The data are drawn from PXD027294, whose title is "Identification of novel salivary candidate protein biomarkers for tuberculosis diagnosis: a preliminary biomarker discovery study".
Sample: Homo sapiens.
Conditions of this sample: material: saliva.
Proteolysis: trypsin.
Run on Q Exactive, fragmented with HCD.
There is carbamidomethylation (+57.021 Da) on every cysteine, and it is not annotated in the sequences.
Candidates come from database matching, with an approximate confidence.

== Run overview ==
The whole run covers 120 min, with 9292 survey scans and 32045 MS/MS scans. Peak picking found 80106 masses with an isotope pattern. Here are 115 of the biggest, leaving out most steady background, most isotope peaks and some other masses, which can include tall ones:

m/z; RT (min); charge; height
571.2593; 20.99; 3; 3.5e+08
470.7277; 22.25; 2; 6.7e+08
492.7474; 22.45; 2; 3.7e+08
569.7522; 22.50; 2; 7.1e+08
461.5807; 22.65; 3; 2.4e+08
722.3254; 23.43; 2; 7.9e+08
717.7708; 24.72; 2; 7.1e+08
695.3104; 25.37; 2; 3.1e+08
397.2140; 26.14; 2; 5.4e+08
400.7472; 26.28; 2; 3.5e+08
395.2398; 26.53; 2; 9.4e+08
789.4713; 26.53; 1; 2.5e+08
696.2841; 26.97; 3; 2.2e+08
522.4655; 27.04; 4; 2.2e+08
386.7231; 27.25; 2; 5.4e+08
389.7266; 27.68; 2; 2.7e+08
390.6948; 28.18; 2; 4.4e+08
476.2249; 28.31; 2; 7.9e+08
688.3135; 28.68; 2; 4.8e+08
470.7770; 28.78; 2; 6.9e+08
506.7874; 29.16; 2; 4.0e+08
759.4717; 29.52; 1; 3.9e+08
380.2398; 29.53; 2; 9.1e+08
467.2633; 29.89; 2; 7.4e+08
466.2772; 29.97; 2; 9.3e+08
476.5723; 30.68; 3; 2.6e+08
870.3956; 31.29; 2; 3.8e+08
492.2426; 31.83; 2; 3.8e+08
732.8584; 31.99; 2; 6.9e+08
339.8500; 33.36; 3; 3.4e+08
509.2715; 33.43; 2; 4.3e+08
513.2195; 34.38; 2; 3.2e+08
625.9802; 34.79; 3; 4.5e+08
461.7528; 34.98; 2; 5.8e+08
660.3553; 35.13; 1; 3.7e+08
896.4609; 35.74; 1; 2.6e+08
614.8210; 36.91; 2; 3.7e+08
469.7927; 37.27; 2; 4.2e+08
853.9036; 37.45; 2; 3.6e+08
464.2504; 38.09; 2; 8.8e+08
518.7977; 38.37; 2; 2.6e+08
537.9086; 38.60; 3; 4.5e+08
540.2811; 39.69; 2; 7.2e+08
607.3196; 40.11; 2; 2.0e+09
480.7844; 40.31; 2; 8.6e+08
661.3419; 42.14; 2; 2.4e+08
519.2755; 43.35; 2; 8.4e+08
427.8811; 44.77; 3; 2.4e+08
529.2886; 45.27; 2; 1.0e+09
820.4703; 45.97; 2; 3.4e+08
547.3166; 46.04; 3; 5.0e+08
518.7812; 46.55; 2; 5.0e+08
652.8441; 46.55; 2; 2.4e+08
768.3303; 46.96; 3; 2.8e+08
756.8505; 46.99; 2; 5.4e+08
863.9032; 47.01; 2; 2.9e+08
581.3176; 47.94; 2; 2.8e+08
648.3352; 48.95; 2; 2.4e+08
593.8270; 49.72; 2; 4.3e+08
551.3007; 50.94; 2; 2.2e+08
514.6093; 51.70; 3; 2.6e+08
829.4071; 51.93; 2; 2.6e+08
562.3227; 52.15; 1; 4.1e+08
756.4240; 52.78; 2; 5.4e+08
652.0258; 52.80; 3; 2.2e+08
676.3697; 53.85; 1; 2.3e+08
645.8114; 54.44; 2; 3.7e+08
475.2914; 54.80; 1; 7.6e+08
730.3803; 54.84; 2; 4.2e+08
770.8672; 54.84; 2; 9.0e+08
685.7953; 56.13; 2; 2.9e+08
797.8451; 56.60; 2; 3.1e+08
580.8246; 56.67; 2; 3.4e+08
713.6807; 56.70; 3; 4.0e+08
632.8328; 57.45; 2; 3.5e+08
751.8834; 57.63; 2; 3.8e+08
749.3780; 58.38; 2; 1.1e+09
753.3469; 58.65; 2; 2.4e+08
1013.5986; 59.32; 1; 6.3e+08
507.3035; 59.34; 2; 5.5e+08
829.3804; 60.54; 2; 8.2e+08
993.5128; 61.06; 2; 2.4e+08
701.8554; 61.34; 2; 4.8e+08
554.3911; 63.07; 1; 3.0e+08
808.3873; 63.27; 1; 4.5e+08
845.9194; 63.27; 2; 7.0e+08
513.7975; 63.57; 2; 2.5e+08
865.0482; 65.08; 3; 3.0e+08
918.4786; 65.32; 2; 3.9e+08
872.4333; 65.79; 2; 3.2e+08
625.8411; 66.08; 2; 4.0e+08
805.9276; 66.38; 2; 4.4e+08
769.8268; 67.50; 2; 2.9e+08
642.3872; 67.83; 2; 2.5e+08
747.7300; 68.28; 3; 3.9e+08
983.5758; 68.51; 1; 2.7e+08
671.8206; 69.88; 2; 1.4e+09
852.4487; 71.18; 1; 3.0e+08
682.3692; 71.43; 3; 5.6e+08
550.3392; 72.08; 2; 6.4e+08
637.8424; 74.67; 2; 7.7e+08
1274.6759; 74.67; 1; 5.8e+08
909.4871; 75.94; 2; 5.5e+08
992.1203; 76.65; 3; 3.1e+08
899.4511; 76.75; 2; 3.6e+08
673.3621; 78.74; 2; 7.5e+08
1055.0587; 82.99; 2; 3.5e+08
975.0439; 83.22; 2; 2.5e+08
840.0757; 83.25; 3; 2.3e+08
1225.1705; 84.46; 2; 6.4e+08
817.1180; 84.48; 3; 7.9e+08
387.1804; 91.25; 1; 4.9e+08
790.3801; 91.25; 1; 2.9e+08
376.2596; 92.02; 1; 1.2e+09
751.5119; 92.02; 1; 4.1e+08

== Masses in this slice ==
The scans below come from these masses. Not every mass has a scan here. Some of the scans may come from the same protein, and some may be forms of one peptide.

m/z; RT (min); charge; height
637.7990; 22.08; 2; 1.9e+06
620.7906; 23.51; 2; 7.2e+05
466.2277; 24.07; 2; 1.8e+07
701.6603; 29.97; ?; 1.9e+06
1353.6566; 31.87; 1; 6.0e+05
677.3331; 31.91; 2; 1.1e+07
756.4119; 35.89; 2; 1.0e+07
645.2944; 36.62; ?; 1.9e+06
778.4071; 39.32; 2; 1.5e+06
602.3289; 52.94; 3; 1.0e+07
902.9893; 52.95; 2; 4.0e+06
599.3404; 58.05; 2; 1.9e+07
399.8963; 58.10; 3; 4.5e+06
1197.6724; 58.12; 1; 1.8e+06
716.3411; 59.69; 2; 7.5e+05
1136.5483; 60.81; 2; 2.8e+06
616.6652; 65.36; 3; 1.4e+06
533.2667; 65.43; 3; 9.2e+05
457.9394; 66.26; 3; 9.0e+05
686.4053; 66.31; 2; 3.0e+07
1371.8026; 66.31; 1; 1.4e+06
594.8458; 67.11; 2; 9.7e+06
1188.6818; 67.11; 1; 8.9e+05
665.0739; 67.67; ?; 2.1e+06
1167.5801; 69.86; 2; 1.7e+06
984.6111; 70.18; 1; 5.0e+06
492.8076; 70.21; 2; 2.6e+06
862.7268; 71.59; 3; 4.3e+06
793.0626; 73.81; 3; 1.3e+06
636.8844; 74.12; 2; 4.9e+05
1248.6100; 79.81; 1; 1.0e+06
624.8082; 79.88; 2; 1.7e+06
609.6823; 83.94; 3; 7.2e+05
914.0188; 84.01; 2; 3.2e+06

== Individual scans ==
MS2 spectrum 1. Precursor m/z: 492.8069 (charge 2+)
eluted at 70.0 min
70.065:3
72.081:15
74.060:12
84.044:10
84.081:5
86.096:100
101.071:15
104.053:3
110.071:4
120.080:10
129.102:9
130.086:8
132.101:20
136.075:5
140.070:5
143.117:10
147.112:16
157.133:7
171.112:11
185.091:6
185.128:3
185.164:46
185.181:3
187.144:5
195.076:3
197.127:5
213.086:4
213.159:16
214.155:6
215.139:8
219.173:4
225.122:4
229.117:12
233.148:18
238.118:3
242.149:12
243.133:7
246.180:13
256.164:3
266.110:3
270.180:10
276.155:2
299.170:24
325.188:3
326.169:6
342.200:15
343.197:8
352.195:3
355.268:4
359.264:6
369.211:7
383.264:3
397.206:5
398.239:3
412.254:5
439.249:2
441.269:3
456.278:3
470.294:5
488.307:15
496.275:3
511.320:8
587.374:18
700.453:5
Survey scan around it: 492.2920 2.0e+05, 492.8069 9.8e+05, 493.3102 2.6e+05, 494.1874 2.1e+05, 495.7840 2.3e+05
Best candidate: LVGIQIQTL
Reliability: 0.99
Protein: Transcobalamin-1 (TCN1, P20061)
Ions assigned:
immonium L/I: 86.096
a2: 185.164
int GIQ: 299.170
y1: 132.101
y2: 233.148
b2: 213.159
immonium V: 72.081
immonium Q: 101.071
immonium T: 74.060
int IQ: 242.149
int GI: 171.112
b3: 270.180
int GI-28: 143.117
immonium Q-17: 84.044
y3-18: 343.197
b5: 511.320
y2-18: 215.139
int IQ-28: 214.155
int GIQI: 412.254
a4: 355.268
int VGIQ: 398.239
b4: 383.264
y4-18: 456.278

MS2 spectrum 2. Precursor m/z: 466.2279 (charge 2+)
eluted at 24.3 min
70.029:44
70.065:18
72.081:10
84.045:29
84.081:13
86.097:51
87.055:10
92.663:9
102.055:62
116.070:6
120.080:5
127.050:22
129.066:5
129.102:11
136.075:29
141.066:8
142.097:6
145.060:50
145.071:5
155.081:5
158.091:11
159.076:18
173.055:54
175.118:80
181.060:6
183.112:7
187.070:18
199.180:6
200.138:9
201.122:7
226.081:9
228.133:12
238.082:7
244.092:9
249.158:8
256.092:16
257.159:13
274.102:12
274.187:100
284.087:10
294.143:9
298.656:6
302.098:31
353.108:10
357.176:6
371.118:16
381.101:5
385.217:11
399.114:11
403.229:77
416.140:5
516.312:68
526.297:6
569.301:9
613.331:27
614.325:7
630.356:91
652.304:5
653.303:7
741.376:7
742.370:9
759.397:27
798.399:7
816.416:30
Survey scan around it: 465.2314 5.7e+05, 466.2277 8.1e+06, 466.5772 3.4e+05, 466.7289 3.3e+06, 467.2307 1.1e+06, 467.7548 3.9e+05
Best candidate: N[+0.9840]GENLEVR
Reliability: 0.99
Protein: Transcobalamin-1 (TCN1, P20061)
Ions assigned:
y2: 274.187
y5: 630.356
y1: 175.118
y3: 403.229
y4: 516.312
immonium E: 102.055
b2: 173.055
immonium L/I: 86.097
a2: 145.060
b3: 302.098
y7: 816.416
immonium E-18: 84.045
y6: 759.397
y5-17: 613.331
int GE: 187.070
int GE-28: 159.076
y2-17: 257.159
a3: 274.102
int NL: 228.133
y3-18: 385.217
y1-17: 158.091
b4-17: 399.114
immonium V: 72.081
b3-18: 284.087
immonium N: 87.055
y6-17: 742.370
int EN-18: 226.081
int NL-28: 200.138
int EN: 244.092
int ENL: 357.176
b4: 416.140

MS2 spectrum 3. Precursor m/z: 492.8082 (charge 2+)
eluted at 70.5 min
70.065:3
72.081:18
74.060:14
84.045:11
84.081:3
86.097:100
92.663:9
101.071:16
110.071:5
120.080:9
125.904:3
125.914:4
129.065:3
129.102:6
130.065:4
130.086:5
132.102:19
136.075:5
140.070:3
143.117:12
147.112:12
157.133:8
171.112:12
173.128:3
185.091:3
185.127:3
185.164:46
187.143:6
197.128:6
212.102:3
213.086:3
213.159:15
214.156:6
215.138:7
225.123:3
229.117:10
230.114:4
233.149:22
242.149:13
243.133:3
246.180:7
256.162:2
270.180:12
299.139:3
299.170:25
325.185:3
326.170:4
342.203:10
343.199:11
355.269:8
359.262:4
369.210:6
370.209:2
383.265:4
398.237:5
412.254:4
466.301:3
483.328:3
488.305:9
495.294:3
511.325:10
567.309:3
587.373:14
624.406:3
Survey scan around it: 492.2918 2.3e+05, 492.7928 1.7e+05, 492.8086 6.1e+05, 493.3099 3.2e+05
Same precursor as scan 1. Recurring here: that scan's b2, b3, b4, b5, y1 and y2.
Best candidate: LVGIQIQTL
Reliability: 0.99
Protein: Transcobalamin-1 (TCN1, P20061)
Ions assigned:
immonium L/I: 86.097
a2: 185.164
int GIQ: 299.170
y2: 233.149
y1: 132.102
immonium V: 72.081
immonium Q: 101.071
b2: 213.159
immonium T: 74.060
int IQ: 242.149
b3: 270.180
int GI-28: 143.117
int GI: 171.112
immonium Q-17: 84.045
y3-18: 343.199
b5: 511.325
a4: 355.269
y2-18: 215.138
int IQ-28: 214.156
int VGIQ: 398.237
int GIQI: 412.254
b4: 383.265
int QT: 230.114
int QT-18: 212.102
b6: 624.406
a5: 483.328
int QIQ: 370.209

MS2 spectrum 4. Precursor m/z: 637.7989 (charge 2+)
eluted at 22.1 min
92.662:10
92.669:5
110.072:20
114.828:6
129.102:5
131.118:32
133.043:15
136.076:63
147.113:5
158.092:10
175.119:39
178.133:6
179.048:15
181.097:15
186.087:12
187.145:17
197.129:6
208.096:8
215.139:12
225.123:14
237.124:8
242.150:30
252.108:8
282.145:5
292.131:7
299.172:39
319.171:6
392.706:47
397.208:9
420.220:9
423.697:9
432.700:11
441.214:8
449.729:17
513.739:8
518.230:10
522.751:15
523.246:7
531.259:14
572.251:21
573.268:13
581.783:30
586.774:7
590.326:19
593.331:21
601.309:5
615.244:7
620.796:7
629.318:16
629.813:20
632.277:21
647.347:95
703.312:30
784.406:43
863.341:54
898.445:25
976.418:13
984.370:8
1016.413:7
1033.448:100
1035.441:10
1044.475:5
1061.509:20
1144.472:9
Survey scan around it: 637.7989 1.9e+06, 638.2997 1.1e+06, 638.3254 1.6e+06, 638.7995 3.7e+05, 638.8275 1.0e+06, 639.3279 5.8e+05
Best candidate: IQGLCANNNDR
Reliability: 0.99
Protein: Transcobalamin-1 (TCN1, P20061)
Ions assigned:
y9: 1033.448
y7: 863.341
y1: 175.119
b3: 299.172
b2: 242.150
y6: 703.312
y10-18^2: 572.251
y5: 632.277
immonium C(cam): 133.043
b2-17: 225.123
y4: 518.230
y1-17: 158.092
y10-17: 1144.472
y5-17: 615.244
y9-17: 1016.413
b3-17: 282.145

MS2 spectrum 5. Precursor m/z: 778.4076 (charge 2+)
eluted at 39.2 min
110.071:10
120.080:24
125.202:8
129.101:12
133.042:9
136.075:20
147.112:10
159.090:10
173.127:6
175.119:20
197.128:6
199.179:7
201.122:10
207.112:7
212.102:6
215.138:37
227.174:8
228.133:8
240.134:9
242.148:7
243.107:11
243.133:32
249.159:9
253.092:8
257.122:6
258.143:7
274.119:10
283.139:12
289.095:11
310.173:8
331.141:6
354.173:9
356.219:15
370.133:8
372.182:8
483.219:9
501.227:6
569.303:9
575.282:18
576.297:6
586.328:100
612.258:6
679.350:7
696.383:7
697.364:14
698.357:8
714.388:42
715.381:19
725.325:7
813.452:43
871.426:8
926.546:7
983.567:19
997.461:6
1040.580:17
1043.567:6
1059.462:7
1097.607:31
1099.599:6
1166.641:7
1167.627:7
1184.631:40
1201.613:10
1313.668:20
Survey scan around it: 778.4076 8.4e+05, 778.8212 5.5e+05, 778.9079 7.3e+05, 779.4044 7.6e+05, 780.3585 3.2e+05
Best candidate: no confident match

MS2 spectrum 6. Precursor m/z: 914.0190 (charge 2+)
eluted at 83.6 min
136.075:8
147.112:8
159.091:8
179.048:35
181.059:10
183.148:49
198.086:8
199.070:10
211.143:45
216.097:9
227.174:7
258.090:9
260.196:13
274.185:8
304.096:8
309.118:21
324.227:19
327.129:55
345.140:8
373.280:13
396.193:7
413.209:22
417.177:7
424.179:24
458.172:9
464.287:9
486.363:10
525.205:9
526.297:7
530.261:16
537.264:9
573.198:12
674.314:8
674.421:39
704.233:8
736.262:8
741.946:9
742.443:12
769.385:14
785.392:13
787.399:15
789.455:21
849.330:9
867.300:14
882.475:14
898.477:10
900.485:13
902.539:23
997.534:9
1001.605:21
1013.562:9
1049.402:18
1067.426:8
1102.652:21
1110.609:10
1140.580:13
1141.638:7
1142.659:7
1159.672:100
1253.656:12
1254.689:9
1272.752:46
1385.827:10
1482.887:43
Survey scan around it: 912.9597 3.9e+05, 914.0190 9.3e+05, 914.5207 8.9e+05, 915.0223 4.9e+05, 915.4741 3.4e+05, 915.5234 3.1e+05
Best candidate: ESQPLLGTVIDGMLLLK
Reliability: 0.99
Protein: Liver carboxylesterase 1 (CES1, P23141)
Ions assigned:
y11: 1159.672
b3-18: 327.129
int PL-28: 183.148
y12: 1272.752
int PL: 211.143
y14: 1482.887
y6: 674.421
b4-18: 424.179
y8: 902.539
y9: 1001.605
y10: 1102.652
y7: 789.455
int PLL: 324.227
y2: 260.196
y3: 373.280
y14^2 isotope: 742.443
b2-18: 199.070
y13: 1385.827
y4: 486.363
y14^2: 741.946
b5-18: 537.264
int SQ: 216.097
int SQ-18: 198.086
b3: 345.140
int DGM: 304.096
y1: 147.112
int IDGM: 417.177
y11-17: 1142.659
int LL: 227.174

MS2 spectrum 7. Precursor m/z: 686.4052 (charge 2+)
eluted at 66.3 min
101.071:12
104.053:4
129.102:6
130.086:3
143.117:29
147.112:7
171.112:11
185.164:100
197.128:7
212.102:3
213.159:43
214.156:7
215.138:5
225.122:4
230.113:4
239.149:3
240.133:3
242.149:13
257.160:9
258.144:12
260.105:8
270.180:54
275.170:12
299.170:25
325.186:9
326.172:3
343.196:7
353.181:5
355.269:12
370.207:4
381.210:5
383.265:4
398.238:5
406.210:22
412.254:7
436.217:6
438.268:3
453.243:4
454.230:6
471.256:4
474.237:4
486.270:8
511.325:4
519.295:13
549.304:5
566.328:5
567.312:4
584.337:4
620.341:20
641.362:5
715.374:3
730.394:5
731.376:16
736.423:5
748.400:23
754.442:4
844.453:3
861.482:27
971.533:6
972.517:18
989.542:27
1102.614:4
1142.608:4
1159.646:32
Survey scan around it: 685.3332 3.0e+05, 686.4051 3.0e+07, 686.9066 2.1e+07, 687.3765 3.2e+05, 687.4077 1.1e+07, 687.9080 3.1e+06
Against scan 3, the neutral mass is about 387.19 Da heavier. The peaks in common include scan 3's b2, b3, b4 and b5. Moved by the same mass: scan 3's y1 to 519.295 (y4 here), y2 to 620.341 (y5 here).
Best candidate: LVGIQIQTLMQK
Reliability: 0.99
Protein: Transcobalamin-1 (TCN1, P20061)
Ions assigned:
a2: 185.164
b3: 270.180
b2: 213.159
y10: 1159.646
int GI-28: 143.117
y8: 989.542
y7: 861.482
int GIQ: 299.170
y6: 748.400
y3: 406.210
y5: 620.341
y8-17: 972.517
y6-17: 731.376
int IQ: 242.149
y4: 519.295
y2-17: 258.144
a4: 355.269
immonium Q: 101.071
y2: 275.170
int GI: 171.112
y2-18: 257.160
int IQT-18: 325.186
y8-18^2: 486.270
int MQ: 260.105
y1: 147.112
int GIQI: 412.254
int IQ-28: 214.156
int TL-18: 197.128
int IQT: 343.196
y1-18: 129.102
y8-18: 971.533
int VGIQ: 398.238
y6-18: 730.394
int TL: 215.138
int QTLM: 474.237
b5: 511.325
immonium M: 104.053
int QIQ: 370.207
int QT: 230.113
int QIQT: 471.256
b4: 383.265
int QT-18: 212.102
y1-17: 130.086
y7-17: 844.453

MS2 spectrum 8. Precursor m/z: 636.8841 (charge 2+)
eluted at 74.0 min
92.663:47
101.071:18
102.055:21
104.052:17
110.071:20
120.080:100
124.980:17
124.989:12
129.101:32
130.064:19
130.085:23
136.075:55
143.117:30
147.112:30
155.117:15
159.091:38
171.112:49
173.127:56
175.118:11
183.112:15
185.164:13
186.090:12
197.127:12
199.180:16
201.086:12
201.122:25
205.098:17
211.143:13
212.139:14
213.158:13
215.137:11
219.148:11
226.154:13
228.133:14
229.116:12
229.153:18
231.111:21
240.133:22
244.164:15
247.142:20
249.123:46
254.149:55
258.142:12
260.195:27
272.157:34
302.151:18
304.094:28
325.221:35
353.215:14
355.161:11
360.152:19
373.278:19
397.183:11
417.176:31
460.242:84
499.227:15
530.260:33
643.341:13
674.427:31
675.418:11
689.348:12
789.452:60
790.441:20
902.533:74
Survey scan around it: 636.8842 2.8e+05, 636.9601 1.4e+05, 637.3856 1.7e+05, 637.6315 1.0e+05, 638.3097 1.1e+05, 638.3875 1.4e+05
Relative to scan 6, this peptide measures about 554.27 Da lighter. Shared peaks include scan 6's y1, y2, y3, y6, y7 and y8.
Best candidate: LGTVIDGMLLLK
Reliability: 0.99
Protein: Liver carboxylesterase 1 (CES1, P23141)
Ions assigned:
y8: 902.533
y7: 789.452
b3-18: 254.149
b2: 171.112
b3: 272.157
y1-18: 129.101
int IDGM: 417.176
y6: 674.427
y1: 147.112
a2: 143.117
int DGM: 304.094
y2: 260.195
y1-17: 130.085
int GTV-18: 240.133
y3: 373.278
int GML: 302.151
immonium M: 104.052
a3: 244.164
b4-18: 353.215
int GTV: 258.142

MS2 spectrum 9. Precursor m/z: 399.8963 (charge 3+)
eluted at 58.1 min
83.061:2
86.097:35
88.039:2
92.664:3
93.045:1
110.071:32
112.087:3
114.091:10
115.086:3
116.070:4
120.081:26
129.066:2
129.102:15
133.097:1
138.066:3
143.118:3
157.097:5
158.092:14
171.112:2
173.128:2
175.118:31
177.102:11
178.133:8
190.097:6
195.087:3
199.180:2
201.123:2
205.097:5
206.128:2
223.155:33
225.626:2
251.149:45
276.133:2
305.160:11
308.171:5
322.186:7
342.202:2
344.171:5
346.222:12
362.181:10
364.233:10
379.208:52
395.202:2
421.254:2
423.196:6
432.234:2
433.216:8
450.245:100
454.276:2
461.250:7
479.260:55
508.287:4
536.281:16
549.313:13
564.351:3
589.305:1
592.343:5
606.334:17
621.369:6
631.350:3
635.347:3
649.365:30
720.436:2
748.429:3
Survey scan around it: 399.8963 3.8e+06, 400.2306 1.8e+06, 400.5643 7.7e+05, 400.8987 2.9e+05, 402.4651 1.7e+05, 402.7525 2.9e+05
Best candidate: HLIDIGVAGFR
Reliability: 0.99
Protein: Alpha-amylase 1A (AMY1A, P0DUB6) (or a close relative)
Ions assigned:
y4: 450.245
b4: 479.260
y3: 379.208
b2: 251.149
immonium L/I: 86.097
a2: 223.155
immonium H: 110.071
y1: 175.118
b6: 649.365
immonium F: 120.081
y6: 606.334
int GV-28: 129.102
y1-17: 158.092
y5: 549.313
b3-18: 346.222
int GF-28: 177.102
y2-17: 305.160
b3: 364.233
y3-17: 362.181
y4-17: 433.216
y2: 322.186
b4-18: 461.250
a6: 621.369
int GF: 205.097
int GV: 157.097
b5: 592.343
immonium R-17: 112.087
int IG-28: 143.118
b6-18: 631.350
b7: 748.429
a5: 564.351
y4^2: 225.626
int LID: 342.202
int IG: 171.112
int AG: 129.066
a7: 720.436
int AGF: 276.133
y4-18: 432.234
immonium D: 88.039
y6-17: 589.305

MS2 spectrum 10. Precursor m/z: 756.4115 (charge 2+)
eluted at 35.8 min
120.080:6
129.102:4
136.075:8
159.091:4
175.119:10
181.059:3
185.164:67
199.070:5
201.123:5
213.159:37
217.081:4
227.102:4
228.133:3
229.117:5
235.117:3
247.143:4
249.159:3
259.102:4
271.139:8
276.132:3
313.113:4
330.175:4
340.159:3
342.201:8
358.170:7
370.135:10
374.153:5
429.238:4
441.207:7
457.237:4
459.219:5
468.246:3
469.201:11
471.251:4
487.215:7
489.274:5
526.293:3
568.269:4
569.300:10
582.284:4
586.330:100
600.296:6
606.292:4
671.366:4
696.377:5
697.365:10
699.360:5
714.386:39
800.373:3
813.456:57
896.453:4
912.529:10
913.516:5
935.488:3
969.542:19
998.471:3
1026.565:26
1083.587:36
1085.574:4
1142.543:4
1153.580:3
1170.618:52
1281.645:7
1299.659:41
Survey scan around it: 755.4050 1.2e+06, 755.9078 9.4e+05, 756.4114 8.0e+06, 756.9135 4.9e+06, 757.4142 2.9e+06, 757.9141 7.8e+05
Best candidate: VVESGGGLVQPGGSLR
Reliability: 0.90
Ions assigned:
y6: 586.330
y8: 813.456
y7: 714.386
y6-17: 569.300
y1: 175.119
y7-17: 697.365
y7-18: 696.377
b8: 699.360
y5: 489.274
int SGGG: 259.102
b7-18: 568.269
a8: 671.366
int GGL: 228.133
int QPGG: 340.159

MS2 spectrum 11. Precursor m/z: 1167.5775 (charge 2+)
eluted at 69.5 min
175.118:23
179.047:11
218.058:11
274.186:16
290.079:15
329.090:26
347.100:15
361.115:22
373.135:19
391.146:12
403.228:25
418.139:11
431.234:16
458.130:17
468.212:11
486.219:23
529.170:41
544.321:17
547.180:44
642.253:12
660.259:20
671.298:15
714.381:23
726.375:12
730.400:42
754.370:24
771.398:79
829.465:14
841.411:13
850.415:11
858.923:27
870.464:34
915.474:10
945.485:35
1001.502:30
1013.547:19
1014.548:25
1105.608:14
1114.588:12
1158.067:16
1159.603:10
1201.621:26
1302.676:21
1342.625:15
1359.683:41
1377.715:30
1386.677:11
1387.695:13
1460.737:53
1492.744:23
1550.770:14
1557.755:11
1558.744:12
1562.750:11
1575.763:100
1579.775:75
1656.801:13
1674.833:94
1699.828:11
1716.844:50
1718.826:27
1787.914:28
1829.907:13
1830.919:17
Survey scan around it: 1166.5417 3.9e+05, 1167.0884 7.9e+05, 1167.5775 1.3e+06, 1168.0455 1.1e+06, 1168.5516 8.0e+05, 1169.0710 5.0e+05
Best candidate: NAEENLIYDYHLIDKLENK
Reliability: 0.60
Lower-ranked matches: DWRLMGRLVGTEQSGQPCSR with an M+1 precursor (prob. 0.15)
More than one sequence is compatible with the scan.
Protein: Transcobalamin-1 (TCN1, P20061), if the peptide is right
Ions assigned (first sequence):
y16-18^2: 1001.502
b6: 671.298
y12: 1550.770
y11: 1387.695
Likely also present: EGCEAIVDTGTSLMVGPVDEVR (2+), giving y1 175.118, y2 274.186, b3 347.100, y3 403.228, b5 547.180, y6 714.381, y7 771.398, y8 870.464, y10 1114.588, y11 1201.621, y12 1302.676, y14 1460.737, y15 1575.763, y16 1674.833, y17 1787.914

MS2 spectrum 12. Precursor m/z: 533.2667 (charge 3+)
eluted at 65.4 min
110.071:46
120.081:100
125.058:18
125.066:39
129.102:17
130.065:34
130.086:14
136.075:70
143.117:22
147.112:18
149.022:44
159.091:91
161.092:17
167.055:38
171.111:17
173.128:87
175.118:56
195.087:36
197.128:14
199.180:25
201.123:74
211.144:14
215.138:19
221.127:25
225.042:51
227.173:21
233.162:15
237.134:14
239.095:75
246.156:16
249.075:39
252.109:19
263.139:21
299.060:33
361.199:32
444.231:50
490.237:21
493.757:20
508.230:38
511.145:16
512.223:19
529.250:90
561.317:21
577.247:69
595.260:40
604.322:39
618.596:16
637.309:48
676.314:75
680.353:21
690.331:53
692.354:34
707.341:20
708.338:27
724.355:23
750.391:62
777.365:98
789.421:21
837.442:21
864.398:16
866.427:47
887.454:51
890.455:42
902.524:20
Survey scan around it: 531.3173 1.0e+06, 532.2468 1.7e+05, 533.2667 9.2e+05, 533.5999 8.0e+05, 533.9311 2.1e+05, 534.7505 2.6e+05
Best candidate: GHGAGGASILTFWD[-18.0106]AR
Reliability: 0.90
Protein: Alpha-amylase 1A (AMY1A, P0DUB6) (or a close relative)
Ions assigned:
immonium F: 120.081
y6: 777.365
immonium W: 159.091
y4: 529.250
y5: 676.314
b8-18: 577.247
y1: 175.118
b9-18: 690.331
immonium H: 110.071
y7: 890.455
b8: 595.260
b7: 508.230
b2: 195.087
b9: 708.338
y8-17^2: 493.757
b3: 252.109
y4-17: 512.223
y2: 246.156

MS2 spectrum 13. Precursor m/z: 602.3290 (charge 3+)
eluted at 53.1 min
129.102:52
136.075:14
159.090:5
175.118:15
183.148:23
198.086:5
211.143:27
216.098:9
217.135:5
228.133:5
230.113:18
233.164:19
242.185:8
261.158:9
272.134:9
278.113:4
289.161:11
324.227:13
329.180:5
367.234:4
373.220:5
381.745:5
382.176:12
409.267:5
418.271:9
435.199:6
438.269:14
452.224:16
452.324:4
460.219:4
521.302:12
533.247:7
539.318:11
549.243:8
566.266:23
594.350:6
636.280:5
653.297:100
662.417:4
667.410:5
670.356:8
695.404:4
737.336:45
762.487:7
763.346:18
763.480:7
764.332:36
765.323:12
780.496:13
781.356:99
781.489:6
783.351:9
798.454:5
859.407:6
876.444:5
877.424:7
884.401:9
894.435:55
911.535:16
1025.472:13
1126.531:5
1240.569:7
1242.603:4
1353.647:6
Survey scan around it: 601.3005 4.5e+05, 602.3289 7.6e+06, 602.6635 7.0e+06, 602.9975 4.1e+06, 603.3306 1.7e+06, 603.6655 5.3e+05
Best candidate: LKPLLNTMIQSNYNR
Reliability: 0.98
Protein: Transcobalamin-1 (TCN1, P20061)
Ions assigned:
y5: 653.297
y6: 781.356
y7: 894.435
y6-17: 764.332
int PL: 211.143
int PL-28: 183.148
y4: 566.266
y6-18: 763.346
b8: 911.535
y3: 452.224
y1: 175.118
int PLLN: 438.269
immonium Y: 136.075
y8: 1025.472
int PLL: 324.227
b7: 780.496
y6-18^2: 382.176
int PLLNT: 539.318
y2: 289.161
y2-17: 272.134
int NT: 216.098
b2: 242.185
y4-17: 549.243
int PLLNTM: 670.356
b7-18: 762.487
y10: 1240.569
y11: 1353.647
y3-17: 435.199
y9: 1126.531
int NT-18: 198.086
b7-18^2: 381.745
int LN: 228.133
int LNT: 329.180
b4: 452.324
int NY: 278.113
b6-17: 662.417
int LNTM: 460.219

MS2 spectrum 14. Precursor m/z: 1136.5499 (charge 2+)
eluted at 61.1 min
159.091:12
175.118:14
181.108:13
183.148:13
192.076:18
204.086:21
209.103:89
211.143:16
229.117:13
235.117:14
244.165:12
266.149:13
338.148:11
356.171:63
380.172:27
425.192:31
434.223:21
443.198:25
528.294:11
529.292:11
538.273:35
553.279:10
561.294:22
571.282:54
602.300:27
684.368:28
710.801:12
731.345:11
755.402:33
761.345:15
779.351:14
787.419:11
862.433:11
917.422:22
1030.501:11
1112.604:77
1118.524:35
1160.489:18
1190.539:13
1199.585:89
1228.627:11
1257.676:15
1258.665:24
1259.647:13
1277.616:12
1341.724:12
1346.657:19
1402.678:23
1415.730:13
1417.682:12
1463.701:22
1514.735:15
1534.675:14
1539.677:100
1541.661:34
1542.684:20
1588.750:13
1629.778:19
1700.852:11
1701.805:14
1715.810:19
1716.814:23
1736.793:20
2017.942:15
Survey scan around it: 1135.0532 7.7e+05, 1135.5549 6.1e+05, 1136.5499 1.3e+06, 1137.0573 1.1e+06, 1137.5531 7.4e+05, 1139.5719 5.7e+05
Best candidate: AHFSISN[+0.9840]SAEDPFIAIHAESK
Reliability: 0.95
Protein: Alpha-amylase 1A (AMY1A, P0DUB6) (or a close relative)
Ions assigned:
b2: 209.103
y10: 1112.604
b3: 356.171
y5: 571.282
b5-18: 538.273
y7: 755.402
b4-18: 425.192
y6: 684.368
b4: 443.198
y16: 1716.814
y4: 434.223
y15: 1629.778
b11: 1160.489
y14: 1514.735
b16: 1701.805
b15: 1588.750
a2: 181.108
int HAE: 338.148
y5-18: 553.279

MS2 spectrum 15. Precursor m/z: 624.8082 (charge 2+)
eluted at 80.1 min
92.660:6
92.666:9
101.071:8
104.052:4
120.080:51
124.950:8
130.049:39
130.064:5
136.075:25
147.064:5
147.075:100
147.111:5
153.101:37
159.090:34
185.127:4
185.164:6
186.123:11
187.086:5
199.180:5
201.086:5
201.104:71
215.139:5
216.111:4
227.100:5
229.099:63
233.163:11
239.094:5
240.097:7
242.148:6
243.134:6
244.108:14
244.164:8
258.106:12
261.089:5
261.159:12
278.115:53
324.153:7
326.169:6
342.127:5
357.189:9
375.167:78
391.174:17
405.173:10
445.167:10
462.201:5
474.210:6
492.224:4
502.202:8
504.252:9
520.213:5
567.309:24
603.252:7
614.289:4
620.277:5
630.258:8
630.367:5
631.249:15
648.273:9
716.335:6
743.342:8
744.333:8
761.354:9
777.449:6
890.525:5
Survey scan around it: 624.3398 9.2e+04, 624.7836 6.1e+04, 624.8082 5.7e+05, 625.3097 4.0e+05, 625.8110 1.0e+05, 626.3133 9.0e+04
Best candidate: QEFGWLIPMQ
Reliability: 0.99
Protein: Liver carboxylesterase 1 (CES1, P23141)
Ions assigned:
y1: 147.075
y3: 375.167
int PM-28: 201.104
int PM: 229.099
y2: 278.115
immonium F: 120.080
y1-17: 130.049
immonium W: 159.090
int FGW: 391.174
b5-17: 631.249
int GW: 244.108
b2: 258.106
b4-17: 445.167
b3: 405.173
b5: 648.273
b6: 761.354
int GWL: 357.189
b6-17: 744.333
b6-18: 743.342
a1: 101.071
b5-18: 630.258
b2-18: 240.097
y2-17: 261.089
int EFGW: 520.213
a5: 620.277
immonium M: 104.052
int GW-28: 216.111

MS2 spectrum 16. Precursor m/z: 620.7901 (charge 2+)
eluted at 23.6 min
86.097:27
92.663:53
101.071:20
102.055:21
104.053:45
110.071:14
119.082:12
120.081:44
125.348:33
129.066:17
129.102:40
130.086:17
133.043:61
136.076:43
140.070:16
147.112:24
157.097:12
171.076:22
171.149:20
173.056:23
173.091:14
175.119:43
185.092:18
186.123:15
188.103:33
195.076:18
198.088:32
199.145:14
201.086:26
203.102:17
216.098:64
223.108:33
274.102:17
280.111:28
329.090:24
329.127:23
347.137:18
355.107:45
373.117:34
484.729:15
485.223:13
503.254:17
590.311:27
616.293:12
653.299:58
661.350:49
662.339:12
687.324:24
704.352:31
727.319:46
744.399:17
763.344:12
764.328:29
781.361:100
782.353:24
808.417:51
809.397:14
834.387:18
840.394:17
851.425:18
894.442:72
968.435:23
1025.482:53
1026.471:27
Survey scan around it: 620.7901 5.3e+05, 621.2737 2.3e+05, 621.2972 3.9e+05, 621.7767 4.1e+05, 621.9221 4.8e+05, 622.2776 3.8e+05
Relative to scan 13, the neutral mass is about 564.40 Da lighter. The peaks in common include that scan's y1, y5, y6, y7 and y8. Shifted by that mass: scan 13's b7 to 216.098 (b2 here), b8 to 347.137 (b3 here).
Best candidate: NTMIQSNYNR
Reliability: 0.99
Protein: Transcobalamin-1 (TCN1, P20061)
Ions assigned:
y6: 781.361
y7: 894.442
b2: 216.098
y5: 653.299
y8: 1025.482
immonium M: 104.053
immonium Y: 136.076
y1: 175.119
a2: 188.103
b2-18: 198.088
y6-17: 764.328
immonium L/I: 86.097
b3-18: 329.127
immonium Q: 101.071
b3: 347.137
y6-18: 763.344

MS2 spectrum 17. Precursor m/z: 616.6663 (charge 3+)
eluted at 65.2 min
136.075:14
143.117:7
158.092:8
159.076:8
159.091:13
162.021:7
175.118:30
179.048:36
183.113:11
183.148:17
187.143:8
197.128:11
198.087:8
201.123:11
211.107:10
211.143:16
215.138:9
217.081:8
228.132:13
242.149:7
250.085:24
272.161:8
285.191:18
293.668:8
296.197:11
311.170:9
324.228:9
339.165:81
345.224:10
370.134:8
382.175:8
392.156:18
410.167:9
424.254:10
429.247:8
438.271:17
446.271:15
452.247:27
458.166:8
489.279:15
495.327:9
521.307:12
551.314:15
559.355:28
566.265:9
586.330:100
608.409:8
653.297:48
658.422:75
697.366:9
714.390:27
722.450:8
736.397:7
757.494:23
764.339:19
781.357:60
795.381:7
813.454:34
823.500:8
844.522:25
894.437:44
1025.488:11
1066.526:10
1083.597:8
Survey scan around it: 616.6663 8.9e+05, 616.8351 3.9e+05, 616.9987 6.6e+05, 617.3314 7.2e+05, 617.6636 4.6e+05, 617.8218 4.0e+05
Against scan 13, this peptide measures about 43.01 Da heavier. Recurring here: that scan's y1, y4, y5, y6, y7 and y8. Moved by the same mass: that scan's b2 to 285.191, b4 to 495.327, b7 to 823.500.
Best candidate: LK[+43.0058]PLLNTMIQSNYNR
Reliability: 0.80
Lower-ranked matches: [+43.0058]-LKPLLNTMIQSNYNR (prob. 0.10)
The peaks do not settle the modification site.
Protein: Transcobalamin-1 (TCN1, P20061)
Ions assigned (first sequence):
y6: 781.357
y5: 653.297
y7: 894.437
y1: 175.118
int NYN: 392.156
b2: 285.191
int PLLN: 438.271
immonium Y: 136.075
y8: 1025.488
b3-17^2: 183.113
b5-17^2: 296.197
int PLL: 324.228
b4: 495.327
y4: 566.265
y6-18^2: 382.175
y1-17: 158.092
b7: 823.500
b5: 608.409
b6: 722.450

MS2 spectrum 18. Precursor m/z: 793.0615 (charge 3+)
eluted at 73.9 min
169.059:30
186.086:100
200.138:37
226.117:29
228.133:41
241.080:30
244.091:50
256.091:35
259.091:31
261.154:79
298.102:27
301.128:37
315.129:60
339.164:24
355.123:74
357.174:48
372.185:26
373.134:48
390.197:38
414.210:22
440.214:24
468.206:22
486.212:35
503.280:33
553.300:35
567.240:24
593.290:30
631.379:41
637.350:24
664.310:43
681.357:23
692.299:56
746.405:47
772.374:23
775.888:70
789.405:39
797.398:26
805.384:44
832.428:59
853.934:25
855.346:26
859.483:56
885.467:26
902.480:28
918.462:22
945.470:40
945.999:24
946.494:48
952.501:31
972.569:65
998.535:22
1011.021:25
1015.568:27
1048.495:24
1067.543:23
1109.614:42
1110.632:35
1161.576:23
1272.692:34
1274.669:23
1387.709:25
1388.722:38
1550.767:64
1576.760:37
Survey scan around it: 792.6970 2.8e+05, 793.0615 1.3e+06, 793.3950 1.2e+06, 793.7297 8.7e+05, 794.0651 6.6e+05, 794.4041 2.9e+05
Best candidate: unidentified

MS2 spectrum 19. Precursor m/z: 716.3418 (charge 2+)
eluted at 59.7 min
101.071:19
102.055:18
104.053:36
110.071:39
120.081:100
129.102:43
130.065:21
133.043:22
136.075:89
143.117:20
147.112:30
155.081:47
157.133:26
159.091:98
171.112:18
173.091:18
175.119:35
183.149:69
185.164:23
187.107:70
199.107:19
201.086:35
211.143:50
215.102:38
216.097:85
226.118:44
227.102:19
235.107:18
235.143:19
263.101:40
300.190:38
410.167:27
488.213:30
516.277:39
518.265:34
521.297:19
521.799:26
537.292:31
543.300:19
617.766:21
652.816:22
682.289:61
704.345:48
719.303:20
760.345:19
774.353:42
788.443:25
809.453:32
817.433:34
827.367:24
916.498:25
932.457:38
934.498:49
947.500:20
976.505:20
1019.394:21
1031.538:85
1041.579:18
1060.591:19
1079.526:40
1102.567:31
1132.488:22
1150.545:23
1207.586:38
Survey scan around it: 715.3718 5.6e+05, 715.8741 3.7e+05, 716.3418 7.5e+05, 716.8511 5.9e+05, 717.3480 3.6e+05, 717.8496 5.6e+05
Best candidate: TPCGSQASTEILAP
Reliability: 0.75
Protein: Unconventional myosin-XVIIIb (MYO18B, Q8IUG5), if the peptide is right
Ions assigned:
y2: 187.107
y3: 300.190
b11: 1132.488
immonium C(cam): 133.043
b10: 1019.394
b2: 199.107
immonium Q: 101.071
immonium E: 102.055
a2: 171.112

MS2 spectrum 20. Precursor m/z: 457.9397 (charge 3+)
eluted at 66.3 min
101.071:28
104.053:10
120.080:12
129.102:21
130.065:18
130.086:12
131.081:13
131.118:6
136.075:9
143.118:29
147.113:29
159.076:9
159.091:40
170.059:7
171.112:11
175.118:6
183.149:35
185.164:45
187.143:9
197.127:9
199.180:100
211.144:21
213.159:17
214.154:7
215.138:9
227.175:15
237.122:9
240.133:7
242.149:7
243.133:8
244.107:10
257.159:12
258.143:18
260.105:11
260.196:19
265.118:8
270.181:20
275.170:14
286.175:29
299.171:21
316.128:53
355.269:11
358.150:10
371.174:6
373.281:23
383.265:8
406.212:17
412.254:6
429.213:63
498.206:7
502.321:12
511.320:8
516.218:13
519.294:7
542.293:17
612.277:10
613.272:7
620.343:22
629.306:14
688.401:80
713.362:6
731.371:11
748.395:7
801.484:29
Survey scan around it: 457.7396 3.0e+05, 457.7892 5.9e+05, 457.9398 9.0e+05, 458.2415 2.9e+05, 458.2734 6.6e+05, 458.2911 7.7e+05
Same neutral mass as scan 7, in a different charge state and at about the same time. Shared peaks include scan 7's b4, b5, y1, y2, y3, y4, y5 and y6.
Best candidate: LVGIQIQTLMQK
Reliability: 0.99
Protein: Transcobalamin-1 (TCN1, P20061)
Ions assigned:
a2: 185.164
y1: 147.113
immonium Q: 101.071
y5: 620.343
y1-18: 129.102
int GIQ: 299.171
b3: 270.181
y2-17: 258.143
y3: 406.212
b2: 213.159
y2: 275.170
y2-18: 257.159
y1-17: 130.086
a4: 355.269
y6-17: 731.371
immonium M: 104.053
b4: 383.265
b5: 511.320
y6: 748.395
y4: 519.294
int GIQI: 412.254

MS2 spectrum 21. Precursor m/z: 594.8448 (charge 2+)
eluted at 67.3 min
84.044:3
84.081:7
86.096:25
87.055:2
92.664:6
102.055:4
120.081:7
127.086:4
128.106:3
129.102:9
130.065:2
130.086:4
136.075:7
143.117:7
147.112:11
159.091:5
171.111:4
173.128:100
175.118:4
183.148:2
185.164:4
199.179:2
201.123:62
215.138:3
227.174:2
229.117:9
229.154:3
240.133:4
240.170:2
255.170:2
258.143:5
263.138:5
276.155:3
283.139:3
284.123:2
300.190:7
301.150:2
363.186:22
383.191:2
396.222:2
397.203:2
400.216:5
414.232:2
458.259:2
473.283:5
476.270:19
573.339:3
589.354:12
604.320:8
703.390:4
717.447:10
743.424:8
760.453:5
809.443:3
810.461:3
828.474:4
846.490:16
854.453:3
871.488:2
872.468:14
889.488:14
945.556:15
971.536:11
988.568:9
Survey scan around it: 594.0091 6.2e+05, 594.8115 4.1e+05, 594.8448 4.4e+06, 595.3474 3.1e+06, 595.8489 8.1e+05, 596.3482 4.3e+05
Best candidate: SLVEK[+43.0058]ILSEK
Reliability: 0.90
Protein: Transcobalamin-1 (TCN1, P20061)
Ions assigned:
a2: 173.128
b2: 201.123
immonium L/I: 86.096
y3: 363.186
y4: 476.270
y7-17: 872.468
y7: 889.488
y5: 589.354
y8-17: 971.536
y1: 147.112
y8: 988.568
int VE: 229.117
y1-18: 129.102
y6-17: 743.424
immonium K-17: 84.081
b3: 300.190
int VEK[+43.0058]: 400.216
y6: 760.453
y2-18: 258.143
y1-17: 130.086
immonium E: 102.055
y2: 276.155
int EK[+43.0058]-18: 283.139
immonium E-18: 84.044
int EK[+43.0058]I: 414.232
y7-18: 871.488
int IL-28: 199.179
int EK[+43.0058]: 301.150
int EK[+43.0058]I-18: 396.222
y4-18: 458.259
int IL: 227.174

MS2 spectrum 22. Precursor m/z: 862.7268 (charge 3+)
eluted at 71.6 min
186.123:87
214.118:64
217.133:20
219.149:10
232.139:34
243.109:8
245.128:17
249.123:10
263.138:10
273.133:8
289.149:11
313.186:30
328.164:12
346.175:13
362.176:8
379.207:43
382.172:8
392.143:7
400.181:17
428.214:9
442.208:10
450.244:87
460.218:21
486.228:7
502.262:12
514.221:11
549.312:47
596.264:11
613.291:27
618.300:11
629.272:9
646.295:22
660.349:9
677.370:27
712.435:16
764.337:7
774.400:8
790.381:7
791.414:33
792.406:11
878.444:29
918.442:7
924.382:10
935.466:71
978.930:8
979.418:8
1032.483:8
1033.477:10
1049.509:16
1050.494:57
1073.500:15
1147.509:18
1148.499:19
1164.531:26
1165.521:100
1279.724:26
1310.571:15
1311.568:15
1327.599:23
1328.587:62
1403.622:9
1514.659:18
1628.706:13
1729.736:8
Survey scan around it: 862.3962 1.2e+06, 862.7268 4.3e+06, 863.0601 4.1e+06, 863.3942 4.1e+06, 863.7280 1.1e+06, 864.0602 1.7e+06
Best candidate: NVVDGQPFTNWYDN[+0.9840]GSNQVAFGR
Reliability: 0.98
Protein: Alpha-amylase 1A (AMY1A, P0DUB6) (or a close relative)
Ions assigned:
y11: 1165.521
a2: 186.123
y4: 450.244
y9: 935.466
b2: 214.118
y12: 1328.587
y10: 1050.494
y5: 549.312
y3: 379.207
y2: 232.139
y7: 791.414
b3: 313.186
y8: 878.444
b6: 613.291
y6: 677.370
int PFTNW: 646.295
int PFTN: 460.218
int PF-28: 217.133
y11-17: 1148.499
y11-18: 1147.509
y13: 1514.659
int PF: 245.128
int VDGQ: 400.181
y12-18 isotope: 1311.568
y12-18: 1310.571
int PFT: 346.175
y14: 1628.706
int PFT-18: 328.164
b6-17: 596.264
int FT: 249.123
b4: 428.214
y6-17: 660.349
b12-18: 1403.622
y17-17^2: 978.930
y15: 1729.736
y10-18: 1032.483
int NQ: 243.109
y9-17: 918.442

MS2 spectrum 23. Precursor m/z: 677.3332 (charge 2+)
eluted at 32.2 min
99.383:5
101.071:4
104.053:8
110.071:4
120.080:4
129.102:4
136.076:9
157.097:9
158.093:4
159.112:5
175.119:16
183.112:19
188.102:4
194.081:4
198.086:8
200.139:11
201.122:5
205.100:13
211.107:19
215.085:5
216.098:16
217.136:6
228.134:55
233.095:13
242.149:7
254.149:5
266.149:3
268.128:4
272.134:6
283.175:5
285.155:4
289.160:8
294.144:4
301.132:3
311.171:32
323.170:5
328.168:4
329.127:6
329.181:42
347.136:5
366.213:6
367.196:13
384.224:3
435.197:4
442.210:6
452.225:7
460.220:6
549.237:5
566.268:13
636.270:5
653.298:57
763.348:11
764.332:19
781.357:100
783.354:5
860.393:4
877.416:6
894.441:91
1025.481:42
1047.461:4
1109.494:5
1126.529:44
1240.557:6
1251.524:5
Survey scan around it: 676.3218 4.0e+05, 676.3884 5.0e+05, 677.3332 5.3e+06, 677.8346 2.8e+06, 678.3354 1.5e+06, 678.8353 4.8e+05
Against scan 16, the neutral mass is about 113.09 Da heavier. Recurring here: scan 16's y1, y5, y6, y7 and y8. Moved by the same mass: scan 16's b2 to 329.181 (b3 here), b3 to 460.220 (b4 here).
Best candidate: LNTMIQSNYNR
Reliability: 0.99
Protein: Transcobalamin-1 (TCN1, P20061)
Ions assigned:
y6: 781.357
y7: 894.441
y5: 653.298
b2: 228.134
y9: 1126.529
b3: 329.181
y8: 1025.481
b3-18: 311.171
y6-17: 764.332
b2-17: 211.107
y1: 175.119
int NT: 216.098
int TM: 233.095
int TM-28: 205.100
y4: 566.268
a2: 200.139
y6-18: 763.348
immonium Y: 136.076
immonium M: 104.053
int NT-18: 198.086
y2: 289.160
y3: 452.225
int IQ: 242.149
y7-17: 877.416
y2-17: 272.134
b4: 460.220
b4-18: 442.210
int NTM-18: 329.127
y9-17: 1109.494
y4-17: 549.237
int NTM: 347.136
y5-17: 636.270
int TM-18: 215.085
immonium Q: 101.071
int NT-28: 188.102
y1-17: 158.093
y3-17: 435.197

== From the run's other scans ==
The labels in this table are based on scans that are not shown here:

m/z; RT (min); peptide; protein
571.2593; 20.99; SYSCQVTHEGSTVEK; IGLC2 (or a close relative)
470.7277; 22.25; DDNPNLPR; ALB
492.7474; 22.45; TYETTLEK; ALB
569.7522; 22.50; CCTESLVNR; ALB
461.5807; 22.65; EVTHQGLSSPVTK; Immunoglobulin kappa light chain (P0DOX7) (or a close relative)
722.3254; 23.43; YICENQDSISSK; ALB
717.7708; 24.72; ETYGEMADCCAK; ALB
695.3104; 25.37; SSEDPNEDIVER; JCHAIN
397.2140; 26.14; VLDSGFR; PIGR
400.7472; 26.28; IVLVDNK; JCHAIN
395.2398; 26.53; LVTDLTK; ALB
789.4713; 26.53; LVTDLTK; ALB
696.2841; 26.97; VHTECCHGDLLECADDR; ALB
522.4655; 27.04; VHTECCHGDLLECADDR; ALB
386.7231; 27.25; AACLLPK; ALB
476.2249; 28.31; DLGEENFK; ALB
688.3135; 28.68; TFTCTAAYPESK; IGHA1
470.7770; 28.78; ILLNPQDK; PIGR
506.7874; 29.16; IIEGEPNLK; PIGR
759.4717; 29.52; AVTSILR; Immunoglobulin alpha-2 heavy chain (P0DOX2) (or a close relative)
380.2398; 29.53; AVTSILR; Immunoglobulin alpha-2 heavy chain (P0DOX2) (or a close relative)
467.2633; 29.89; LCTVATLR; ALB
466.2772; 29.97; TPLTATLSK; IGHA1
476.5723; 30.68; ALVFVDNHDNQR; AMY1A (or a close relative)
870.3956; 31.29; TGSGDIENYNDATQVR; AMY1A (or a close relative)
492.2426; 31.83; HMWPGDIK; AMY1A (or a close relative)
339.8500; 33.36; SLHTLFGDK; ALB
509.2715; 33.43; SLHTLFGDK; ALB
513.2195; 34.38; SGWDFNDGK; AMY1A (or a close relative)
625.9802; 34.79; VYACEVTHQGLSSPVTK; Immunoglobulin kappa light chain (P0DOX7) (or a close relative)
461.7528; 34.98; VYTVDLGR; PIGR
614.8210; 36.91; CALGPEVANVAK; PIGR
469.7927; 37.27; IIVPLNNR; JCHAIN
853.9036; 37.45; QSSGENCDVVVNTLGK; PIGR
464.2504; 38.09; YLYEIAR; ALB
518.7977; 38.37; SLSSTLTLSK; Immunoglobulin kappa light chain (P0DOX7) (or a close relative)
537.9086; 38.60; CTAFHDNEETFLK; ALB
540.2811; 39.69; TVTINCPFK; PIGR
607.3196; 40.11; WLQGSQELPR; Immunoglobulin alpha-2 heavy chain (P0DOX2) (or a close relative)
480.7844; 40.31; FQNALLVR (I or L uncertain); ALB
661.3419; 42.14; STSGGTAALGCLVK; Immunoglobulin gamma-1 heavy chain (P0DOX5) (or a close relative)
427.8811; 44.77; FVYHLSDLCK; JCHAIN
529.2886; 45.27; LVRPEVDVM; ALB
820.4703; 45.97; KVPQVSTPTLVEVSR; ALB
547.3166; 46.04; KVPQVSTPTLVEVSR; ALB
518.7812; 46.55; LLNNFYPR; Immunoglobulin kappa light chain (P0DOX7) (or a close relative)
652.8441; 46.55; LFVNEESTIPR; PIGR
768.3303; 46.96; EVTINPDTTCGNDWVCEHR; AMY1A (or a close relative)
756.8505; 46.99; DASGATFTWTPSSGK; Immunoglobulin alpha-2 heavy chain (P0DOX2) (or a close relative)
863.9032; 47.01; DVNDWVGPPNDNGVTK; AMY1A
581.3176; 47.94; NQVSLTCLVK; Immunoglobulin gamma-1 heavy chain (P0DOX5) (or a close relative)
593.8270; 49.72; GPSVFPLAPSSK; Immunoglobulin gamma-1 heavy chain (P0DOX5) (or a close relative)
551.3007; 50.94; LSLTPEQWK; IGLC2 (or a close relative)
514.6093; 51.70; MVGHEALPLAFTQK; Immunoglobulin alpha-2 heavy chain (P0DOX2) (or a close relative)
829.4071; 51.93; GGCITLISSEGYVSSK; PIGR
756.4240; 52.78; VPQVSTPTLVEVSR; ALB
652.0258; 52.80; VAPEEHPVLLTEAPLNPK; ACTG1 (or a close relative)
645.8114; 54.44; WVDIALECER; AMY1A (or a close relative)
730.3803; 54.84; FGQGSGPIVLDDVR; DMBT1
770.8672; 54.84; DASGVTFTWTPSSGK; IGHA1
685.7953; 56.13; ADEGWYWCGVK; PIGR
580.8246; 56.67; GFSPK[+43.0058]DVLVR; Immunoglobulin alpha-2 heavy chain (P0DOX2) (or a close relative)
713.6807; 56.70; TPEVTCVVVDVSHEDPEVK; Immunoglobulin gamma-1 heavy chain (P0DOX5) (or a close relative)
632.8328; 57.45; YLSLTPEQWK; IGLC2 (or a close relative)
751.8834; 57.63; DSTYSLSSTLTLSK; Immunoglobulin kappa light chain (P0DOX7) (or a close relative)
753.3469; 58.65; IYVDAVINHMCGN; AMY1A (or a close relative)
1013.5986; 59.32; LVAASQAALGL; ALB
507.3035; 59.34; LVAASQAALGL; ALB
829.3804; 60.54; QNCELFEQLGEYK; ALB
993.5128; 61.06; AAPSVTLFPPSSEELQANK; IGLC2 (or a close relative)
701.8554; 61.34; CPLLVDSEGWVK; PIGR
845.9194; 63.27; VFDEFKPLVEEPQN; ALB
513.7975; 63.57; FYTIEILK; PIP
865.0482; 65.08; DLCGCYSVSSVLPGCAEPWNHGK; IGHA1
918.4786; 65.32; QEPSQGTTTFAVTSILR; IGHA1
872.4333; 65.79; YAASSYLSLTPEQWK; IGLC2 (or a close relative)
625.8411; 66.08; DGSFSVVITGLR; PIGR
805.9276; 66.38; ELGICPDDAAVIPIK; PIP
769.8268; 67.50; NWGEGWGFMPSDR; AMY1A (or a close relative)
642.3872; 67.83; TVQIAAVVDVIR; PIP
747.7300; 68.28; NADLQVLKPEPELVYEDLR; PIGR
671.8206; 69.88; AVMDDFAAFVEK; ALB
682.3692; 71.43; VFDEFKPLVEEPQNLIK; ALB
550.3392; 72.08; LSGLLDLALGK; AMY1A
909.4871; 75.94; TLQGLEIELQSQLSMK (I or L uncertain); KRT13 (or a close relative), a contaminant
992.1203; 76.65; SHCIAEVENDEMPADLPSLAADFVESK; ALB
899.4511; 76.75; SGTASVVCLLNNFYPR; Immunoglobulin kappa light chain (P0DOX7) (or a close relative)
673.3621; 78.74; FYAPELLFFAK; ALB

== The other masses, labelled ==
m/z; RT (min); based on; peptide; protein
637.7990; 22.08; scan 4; IQGLCANNNDR; TCN1
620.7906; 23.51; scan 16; NTMIQSNYNR; TCN1
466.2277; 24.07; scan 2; N[+0.9840]GENLEVR; TCN1
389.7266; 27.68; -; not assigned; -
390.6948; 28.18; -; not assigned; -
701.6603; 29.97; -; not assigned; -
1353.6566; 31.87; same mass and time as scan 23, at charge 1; LNTMIQSNYNR; TCN1
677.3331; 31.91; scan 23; LNTMIQSNYNR; TCN1
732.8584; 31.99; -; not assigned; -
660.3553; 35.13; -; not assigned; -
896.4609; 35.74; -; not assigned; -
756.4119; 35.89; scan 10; VVESGGGLVQPGGSLR; -
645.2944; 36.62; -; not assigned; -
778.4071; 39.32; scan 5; not assigned; -
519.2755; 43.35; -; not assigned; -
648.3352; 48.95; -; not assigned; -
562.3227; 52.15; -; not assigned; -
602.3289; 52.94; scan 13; LKPLLNTMIQSNYNR; TCN1
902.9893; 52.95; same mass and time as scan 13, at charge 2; LKPLLNTMIQSNYNR; TCN1
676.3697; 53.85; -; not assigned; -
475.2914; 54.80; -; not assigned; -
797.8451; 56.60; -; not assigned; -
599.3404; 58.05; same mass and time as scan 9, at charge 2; HLIDIGVAGFR; AMY1A (or a close relative)
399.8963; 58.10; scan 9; HLIDIGVAGFR; AMY1A (or a close relative)
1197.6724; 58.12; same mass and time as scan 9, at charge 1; HLIDIGVAGFR; AMY1A (or a close relative)
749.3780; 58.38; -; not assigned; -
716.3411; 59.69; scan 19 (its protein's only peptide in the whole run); TPCGSQASTEILAP (uncertain); MYO18B, if the peptide is right (rests on one peptide)
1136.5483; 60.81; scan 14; AHFSISN[+0.9840]SAEDPFIAIHAESK; AMY1A (or a close relative)
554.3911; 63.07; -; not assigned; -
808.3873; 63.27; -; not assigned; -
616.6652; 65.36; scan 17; LK[+43.0058]PLLNTMIQSNYNR (site uncertain); TCN1
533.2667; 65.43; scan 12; GHGAGGASILTFWD[-18.0106]AR; AMY1A (or a close relative)
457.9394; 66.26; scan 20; LVGIQIQTLMQK; TCN1
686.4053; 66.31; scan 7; LVGIQIQTLMQK; TCN1
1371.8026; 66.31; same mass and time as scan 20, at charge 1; LVGIQIQTLMQK; TCN1
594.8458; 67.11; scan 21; SLVEK[+43.0058]ILSEK; TCN1
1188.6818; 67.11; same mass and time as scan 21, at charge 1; SLVEK[+43.0058]ILSEK; TCN1
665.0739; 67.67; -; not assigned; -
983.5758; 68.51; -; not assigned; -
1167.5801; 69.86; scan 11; NAEENLIYDYHLIDKLENK (uncertain); TCN1, if the peptide is right
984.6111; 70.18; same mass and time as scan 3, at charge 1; LVGIQIQTL; TCN1
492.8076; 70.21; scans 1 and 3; LVGIQIQTL; TCN1
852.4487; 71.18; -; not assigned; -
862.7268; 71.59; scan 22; NVVDGQPFTNWYDN[+0.9840]GSNQVAFGR; AMY1A (or a close relative)
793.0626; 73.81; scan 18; not assigned; -
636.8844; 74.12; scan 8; LGTVIDGMLLLK; CES1
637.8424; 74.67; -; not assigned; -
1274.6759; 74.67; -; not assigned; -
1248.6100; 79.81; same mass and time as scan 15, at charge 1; QEFGWLIPMQ; CES1
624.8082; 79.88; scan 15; QEFGWLIPMQ; CES1
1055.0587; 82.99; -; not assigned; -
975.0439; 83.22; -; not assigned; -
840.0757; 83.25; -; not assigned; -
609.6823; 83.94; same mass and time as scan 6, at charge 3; ESQPLLGTVIDGMLLLK; CES1
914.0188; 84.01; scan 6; ESQPLLGTVIDGMLLLK; CES1
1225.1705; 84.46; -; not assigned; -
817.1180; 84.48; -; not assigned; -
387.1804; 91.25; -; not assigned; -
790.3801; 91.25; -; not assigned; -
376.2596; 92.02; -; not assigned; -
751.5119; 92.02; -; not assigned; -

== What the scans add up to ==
- Scans 1, 2, 3, 4, 7, 13, 16, 17, 20, 21 and 23: 8 peptides of Transcobalamin-1 (TCN1, P20061). These scans cover residues 36-50, 63-74, 223-232, 389-399 and 422-429 of its 433 residues. Scan 11 may belong here too.
- Scans 6, 8 and 15: 3 peptides of Liver carboxylesterase 1 (CES1, P23141). These scans cover residues 314-330 and 353-362 of its 567 residues.
- Scans 9, 12, 14 and 22: 4 peptides of Alpha-amylase 1A (AMY1A, P0DUB6). These scans cover residues 200-210, 319-334, 414-436 and 490-510 of its 511 residues. Each could also come from a close relative.